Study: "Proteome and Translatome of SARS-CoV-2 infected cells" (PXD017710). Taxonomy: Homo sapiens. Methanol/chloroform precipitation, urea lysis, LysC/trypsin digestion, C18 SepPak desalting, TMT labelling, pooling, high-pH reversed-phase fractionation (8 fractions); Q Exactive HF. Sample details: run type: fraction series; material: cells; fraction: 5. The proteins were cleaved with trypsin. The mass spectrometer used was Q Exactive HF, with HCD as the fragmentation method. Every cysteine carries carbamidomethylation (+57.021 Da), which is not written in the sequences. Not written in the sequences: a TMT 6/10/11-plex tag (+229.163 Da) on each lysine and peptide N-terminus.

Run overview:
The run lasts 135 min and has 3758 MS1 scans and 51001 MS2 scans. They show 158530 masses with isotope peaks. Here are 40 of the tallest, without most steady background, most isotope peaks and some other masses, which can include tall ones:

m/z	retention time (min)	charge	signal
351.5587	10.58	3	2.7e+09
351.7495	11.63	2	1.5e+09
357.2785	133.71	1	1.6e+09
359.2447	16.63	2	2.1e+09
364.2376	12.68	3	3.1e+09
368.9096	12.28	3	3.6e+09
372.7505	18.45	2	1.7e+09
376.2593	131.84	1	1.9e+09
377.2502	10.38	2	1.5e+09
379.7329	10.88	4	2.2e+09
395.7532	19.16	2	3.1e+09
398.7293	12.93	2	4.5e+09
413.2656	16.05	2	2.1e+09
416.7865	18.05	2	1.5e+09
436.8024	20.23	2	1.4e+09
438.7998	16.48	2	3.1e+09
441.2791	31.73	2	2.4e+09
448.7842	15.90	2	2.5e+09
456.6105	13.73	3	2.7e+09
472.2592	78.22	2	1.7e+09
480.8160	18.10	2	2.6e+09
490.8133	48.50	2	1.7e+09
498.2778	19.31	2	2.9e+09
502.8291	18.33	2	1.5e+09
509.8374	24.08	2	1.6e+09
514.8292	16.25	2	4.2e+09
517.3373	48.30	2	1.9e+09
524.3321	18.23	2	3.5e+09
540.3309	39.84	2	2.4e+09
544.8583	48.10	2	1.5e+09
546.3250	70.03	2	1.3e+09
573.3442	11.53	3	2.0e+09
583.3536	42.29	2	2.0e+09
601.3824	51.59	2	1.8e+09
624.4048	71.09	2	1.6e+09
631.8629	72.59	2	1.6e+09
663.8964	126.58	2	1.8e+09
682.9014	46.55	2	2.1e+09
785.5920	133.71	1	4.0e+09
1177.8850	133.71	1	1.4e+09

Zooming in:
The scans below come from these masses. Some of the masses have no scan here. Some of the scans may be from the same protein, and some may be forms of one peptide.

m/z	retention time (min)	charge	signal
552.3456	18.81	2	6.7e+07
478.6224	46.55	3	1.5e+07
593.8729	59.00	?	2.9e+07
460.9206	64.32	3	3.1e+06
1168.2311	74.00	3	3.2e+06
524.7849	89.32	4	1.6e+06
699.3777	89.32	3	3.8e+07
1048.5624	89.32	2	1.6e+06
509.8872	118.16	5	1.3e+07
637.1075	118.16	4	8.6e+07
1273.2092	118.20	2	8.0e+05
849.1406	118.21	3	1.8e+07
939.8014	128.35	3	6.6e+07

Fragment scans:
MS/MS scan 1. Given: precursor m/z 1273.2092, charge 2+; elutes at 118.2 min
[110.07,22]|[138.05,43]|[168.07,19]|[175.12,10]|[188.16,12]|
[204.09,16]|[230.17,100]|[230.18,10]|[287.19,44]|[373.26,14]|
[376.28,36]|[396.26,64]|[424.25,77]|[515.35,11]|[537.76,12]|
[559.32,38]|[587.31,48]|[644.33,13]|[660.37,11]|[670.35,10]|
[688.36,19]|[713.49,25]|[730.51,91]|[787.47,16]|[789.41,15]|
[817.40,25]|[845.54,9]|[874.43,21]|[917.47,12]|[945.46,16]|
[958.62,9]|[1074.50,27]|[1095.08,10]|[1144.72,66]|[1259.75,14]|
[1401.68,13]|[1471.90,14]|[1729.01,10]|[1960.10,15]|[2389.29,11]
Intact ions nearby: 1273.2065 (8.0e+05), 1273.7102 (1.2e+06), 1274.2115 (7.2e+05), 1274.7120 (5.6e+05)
Peaks accounted for:
- 110.07: imm H
- 230.17: cleaved tag
- 287.19: b1
- 376.28: y1
- 396.26: a2
- 424.25: b2
- 515.35: y2-NH3
- 559.32: a3
- 587.31: b3
- 660.37: a4
- 670.35: b4-H2O
- 688.36: b4
- 713.49: y4-NH3
- 730.51: y4
- 789.41: a5
- 817.40: b5
- 845.54: y5
- 874.43: b6
- 917.47: a7
- 945.46: b7
- 958.62: y6
- 1074.50: b8
- 1144.72: y8
- 1259.75: y9
- 1401.68: b11
- 1471.90: y11
- 1729.01: y14
Hits:
- GHYTEGAELVDSVLDVVRK: 99%

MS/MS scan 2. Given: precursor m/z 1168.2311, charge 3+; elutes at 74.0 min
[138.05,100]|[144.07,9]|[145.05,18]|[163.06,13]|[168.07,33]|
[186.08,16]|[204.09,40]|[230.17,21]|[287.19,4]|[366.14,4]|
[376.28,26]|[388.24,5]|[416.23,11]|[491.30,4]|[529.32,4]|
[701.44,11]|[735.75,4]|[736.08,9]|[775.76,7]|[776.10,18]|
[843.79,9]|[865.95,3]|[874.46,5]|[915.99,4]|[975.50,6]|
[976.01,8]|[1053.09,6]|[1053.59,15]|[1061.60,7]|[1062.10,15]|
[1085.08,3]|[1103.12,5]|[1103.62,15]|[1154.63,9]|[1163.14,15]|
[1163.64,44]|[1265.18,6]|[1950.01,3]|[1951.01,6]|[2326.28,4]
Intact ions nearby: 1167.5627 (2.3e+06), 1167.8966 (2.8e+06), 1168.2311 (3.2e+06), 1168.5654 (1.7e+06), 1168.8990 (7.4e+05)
Peaks accounted for:
- 138.05: ox HexNAc fragment
- 144.07: ox HexNAc fragment
- 168.07: ox HexNAc-2H2O
- 186.08: ox HexNAc-H2O
- 204.09: ox HexNAc
- 230.17: cleaved tag
- 287.19: b1
- 366.14: ox HexHexNAc
- 376.28: y1
- 388.24: a2
- 416.23: b2
- 491.30: y2
- 529.32: b3
- 701.44: y4
- 775.76: Y1+++
- 776.10: Y1+++ isotope
- 1061.60: Y0++
- 1062.10: Y0++ isotope
- 1163.14: Y1++
- 1163.64: Y1++ isotope
Hits:
- GELN[+1378.4757]TSIFSSRPIDK picked at isotope +2: 90%

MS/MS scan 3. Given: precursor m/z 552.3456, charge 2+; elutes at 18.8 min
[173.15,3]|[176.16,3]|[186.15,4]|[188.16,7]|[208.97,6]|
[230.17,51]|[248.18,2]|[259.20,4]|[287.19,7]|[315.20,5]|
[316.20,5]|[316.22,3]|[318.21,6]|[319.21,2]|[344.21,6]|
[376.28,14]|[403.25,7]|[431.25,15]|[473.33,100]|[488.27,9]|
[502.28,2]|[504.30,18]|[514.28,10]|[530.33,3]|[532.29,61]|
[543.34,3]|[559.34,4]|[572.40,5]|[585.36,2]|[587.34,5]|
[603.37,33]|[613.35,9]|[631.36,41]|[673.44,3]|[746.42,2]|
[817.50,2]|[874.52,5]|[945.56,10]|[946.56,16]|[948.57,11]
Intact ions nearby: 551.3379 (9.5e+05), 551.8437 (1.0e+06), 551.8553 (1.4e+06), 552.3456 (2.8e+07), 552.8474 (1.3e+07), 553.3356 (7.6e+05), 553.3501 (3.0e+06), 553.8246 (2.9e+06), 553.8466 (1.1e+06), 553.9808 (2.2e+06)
Peaks accounted for:
- 230.17: cleaved tag
- 259.20: a1
- 287.19: b1
- 316.22: a2
- 344.21: b2
- 376.28: y1
- 403.25: a3
- 431.25: b3
- 473.33: y2
- 504.30: a4
- 514.28: b4-H2O
- 532.29: b4
- 543.34: prec-H2O++
- 572.40: y3
- 603.37: a5
- 613.35: b5-H2O
- 631.36: b5
- 673.44: y4
- 817.50: y6
Hits:
- GGSTVPK: 99%

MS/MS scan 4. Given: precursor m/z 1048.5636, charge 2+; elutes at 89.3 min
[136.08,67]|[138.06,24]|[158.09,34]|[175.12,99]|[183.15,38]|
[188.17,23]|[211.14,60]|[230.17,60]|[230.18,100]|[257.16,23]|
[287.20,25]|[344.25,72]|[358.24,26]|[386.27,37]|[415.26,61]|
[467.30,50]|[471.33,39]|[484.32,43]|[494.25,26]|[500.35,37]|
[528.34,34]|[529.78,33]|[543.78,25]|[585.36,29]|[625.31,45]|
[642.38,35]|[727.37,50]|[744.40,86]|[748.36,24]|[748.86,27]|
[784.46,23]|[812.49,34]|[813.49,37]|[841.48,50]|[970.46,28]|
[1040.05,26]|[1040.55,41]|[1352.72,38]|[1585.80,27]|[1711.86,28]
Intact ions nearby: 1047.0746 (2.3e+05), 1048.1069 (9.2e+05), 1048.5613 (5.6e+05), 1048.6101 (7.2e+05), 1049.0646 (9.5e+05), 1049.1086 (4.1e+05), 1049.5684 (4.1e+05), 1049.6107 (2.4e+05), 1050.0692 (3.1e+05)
Peaks accounted for:
- 136.08: imm Y
- 158.09: y1-NH3
- 175.12: y1
- 183.15: internal PL-CO
- 211.14: internal PL
- 230.17: cleaved tag
- 257.16: y2-NH3
- 386.27: b1
- 467.30: y4-NH3
- 484.32: y4
- 543.78: b7++
- 625.31: b8++
- 727.37: b4-NH3
- 744.40: b4
- 748.36: b10-H2O++
- 748.86: b10-H2O++ isotope
- 970.46: b6-NH3
- 1040.05: prec-NH3++
- 1040.55: prec-NH3++ isotope
- 1352.72: y11
Hits:
- RGWDENVYYTVPLVR: 90%

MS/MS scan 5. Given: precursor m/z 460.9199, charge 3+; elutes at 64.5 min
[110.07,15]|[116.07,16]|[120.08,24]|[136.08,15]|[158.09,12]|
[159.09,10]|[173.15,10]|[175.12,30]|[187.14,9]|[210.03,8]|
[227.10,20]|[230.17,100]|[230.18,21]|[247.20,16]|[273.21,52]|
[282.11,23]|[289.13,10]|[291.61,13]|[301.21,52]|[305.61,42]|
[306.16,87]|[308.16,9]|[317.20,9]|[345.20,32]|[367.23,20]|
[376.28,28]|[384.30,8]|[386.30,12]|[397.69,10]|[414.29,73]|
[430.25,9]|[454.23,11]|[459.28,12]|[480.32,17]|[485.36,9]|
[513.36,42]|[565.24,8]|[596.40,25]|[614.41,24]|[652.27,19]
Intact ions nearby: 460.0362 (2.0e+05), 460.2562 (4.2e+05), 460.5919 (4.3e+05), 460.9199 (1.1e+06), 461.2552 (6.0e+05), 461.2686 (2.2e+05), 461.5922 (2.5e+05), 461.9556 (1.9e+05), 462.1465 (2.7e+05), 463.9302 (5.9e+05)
Peaks accounted for: no ion series assigned
Hits: unassigned

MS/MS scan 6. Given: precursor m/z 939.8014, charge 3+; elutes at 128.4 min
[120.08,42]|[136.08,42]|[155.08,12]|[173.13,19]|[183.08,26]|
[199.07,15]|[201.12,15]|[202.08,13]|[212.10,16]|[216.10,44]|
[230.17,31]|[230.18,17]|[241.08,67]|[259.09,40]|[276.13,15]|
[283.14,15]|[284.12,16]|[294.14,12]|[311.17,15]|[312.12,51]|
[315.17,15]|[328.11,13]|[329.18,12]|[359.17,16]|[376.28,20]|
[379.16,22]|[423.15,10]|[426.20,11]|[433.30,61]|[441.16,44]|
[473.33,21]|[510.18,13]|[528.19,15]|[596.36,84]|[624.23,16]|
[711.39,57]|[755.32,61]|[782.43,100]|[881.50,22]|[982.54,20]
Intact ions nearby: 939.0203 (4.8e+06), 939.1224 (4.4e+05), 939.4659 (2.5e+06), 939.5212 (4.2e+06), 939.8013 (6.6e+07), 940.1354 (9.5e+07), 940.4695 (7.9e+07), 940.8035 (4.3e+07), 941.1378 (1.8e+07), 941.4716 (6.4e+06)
Peaks accounted for: no ion series assigned
Hits: unknown

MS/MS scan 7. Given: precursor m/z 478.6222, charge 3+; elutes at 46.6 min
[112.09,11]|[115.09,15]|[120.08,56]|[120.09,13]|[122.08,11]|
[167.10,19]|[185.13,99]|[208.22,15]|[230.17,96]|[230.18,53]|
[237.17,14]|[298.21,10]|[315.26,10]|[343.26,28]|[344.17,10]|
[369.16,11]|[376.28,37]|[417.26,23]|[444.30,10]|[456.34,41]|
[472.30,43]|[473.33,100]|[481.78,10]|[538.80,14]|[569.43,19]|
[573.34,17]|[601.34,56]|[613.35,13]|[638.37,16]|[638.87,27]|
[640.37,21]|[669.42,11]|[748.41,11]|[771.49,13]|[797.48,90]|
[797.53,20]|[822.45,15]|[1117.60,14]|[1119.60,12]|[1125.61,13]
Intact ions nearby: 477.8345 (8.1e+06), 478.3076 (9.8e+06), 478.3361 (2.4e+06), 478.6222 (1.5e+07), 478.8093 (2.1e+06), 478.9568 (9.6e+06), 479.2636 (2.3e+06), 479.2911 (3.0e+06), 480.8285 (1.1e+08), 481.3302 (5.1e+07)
Peaks accounted for:
- 112.09: imm R-NH3
- 120.08: imm F
- 230.17: cleaved tag
- 237.17: y2++
- 315.26: a1
- 376.28: y1
- 417.26: y5++
- 444.30: a2
- 472.30: b2
- 473.33: y2
- 481.78: y6++
- 573.34: a3
- 601.34: b3
- 669.42: y4-NH3
- 748.41: b4
Hits:
- LEEFGRPK: 99%

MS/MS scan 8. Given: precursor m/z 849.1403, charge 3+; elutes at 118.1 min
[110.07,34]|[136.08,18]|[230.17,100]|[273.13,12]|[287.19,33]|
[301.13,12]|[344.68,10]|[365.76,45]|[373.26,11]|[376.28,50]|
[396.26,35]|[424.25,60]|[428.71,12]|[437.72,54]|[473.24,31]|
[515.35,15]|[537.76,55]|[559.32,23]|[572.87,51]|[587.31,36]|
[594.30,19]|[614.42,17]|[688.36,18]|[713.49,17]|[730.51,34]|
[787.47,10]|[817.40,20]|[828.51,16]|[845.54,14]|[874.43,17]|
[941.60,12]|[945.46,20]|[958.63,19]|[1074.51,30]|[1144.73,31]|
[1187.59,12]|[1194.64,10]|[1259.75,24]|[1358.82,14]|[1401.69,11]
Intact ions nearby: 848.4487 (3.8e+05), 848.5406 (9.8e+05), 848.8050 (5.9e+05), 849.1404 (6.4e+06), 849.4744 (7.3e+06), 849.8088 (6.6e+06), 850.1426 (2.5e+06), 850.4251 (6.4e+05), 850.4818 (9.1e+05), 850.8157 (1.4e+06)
The same neutral mass as scan 1, in a different charge state and at about the same time. Recurring here: scan 1's b8, b11, y1, y4, y5, y6, y8 and y9.
Peaks accounted for:
- 110.07: imm H
- 136.08: imm Y
- 230.17: cleaved tag
- 273.13: internal HY-CO
- 287.19: b1
- 301.13: internal HY
- 344.68: b4++
- 365.76: y4++
- 376.28: y1
- 396.26: a2
- 424.25: b2
- 428.71: b6-H2O++
- 437.72: b6++
- 473.24: b7++
- 515.35: y2-NH3
- 537.76: b8++
- 559.32: a3
- 572.87: y8++
- 587.31: b3
- 594.30: b9++
- 614.42: y3-NH3
- 688.36: b4
- 713.49: y4-NH3
- 730.51: y4
- 817.40: b5
- 828.51: y5-NH3
- 845.54: y5
- 874.43: b6
- 941.60: y6-NH3
- 945.46: b7
- 958.63: y6
- 1074.51: b8
- 1144.73: y8
- 1187.59: b9
- 1259.75: y9
- 1358.82: y10
- 1401.69: b11
Hits:
- GHYTEGAELVDSVLDVVRK: 99%

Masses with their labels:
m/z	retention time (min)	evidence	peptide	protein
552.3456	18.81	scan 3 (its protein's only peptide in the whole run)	GGSTVPK	SLC39A7 (rests on one peptide)
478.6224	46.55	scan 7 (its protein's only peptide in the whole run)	LEEFGRPK	VAV2 (rests on one peptide)
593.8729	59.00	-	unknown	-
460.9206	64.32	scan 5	unknown	-
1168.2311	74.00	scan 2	GELN[+1378.4757]TSIFSSRPIDK picked at isotope +2	PCYOX1
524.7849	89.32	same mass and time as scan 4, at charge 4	RGWDENVYYTVPLVR	NIPSNAP1
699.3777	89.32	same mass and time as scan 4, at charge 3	RGWDENVYYTVPLVR	NIPSNAP1
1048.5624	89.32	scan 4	RGWDENVYYTVPLVR	NIPSNAP1
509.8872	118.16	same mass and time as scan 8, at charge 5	GHYTEGAELVDSVLDVVRK	TUBB4B (or a close relative)
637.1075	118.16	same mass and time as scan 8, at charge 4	GHYTEGAELVDSVLDVVRK	TUBB4B (or a close relative)
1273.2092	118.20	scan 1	GHYTEGAELVDSVLDVVRK	TUBB4B (or a close relative)
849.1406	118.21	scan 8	GHYTEGAELVDSVLDVVRK	TUBB4B (or a close relative)
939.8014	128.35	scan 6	unknown	-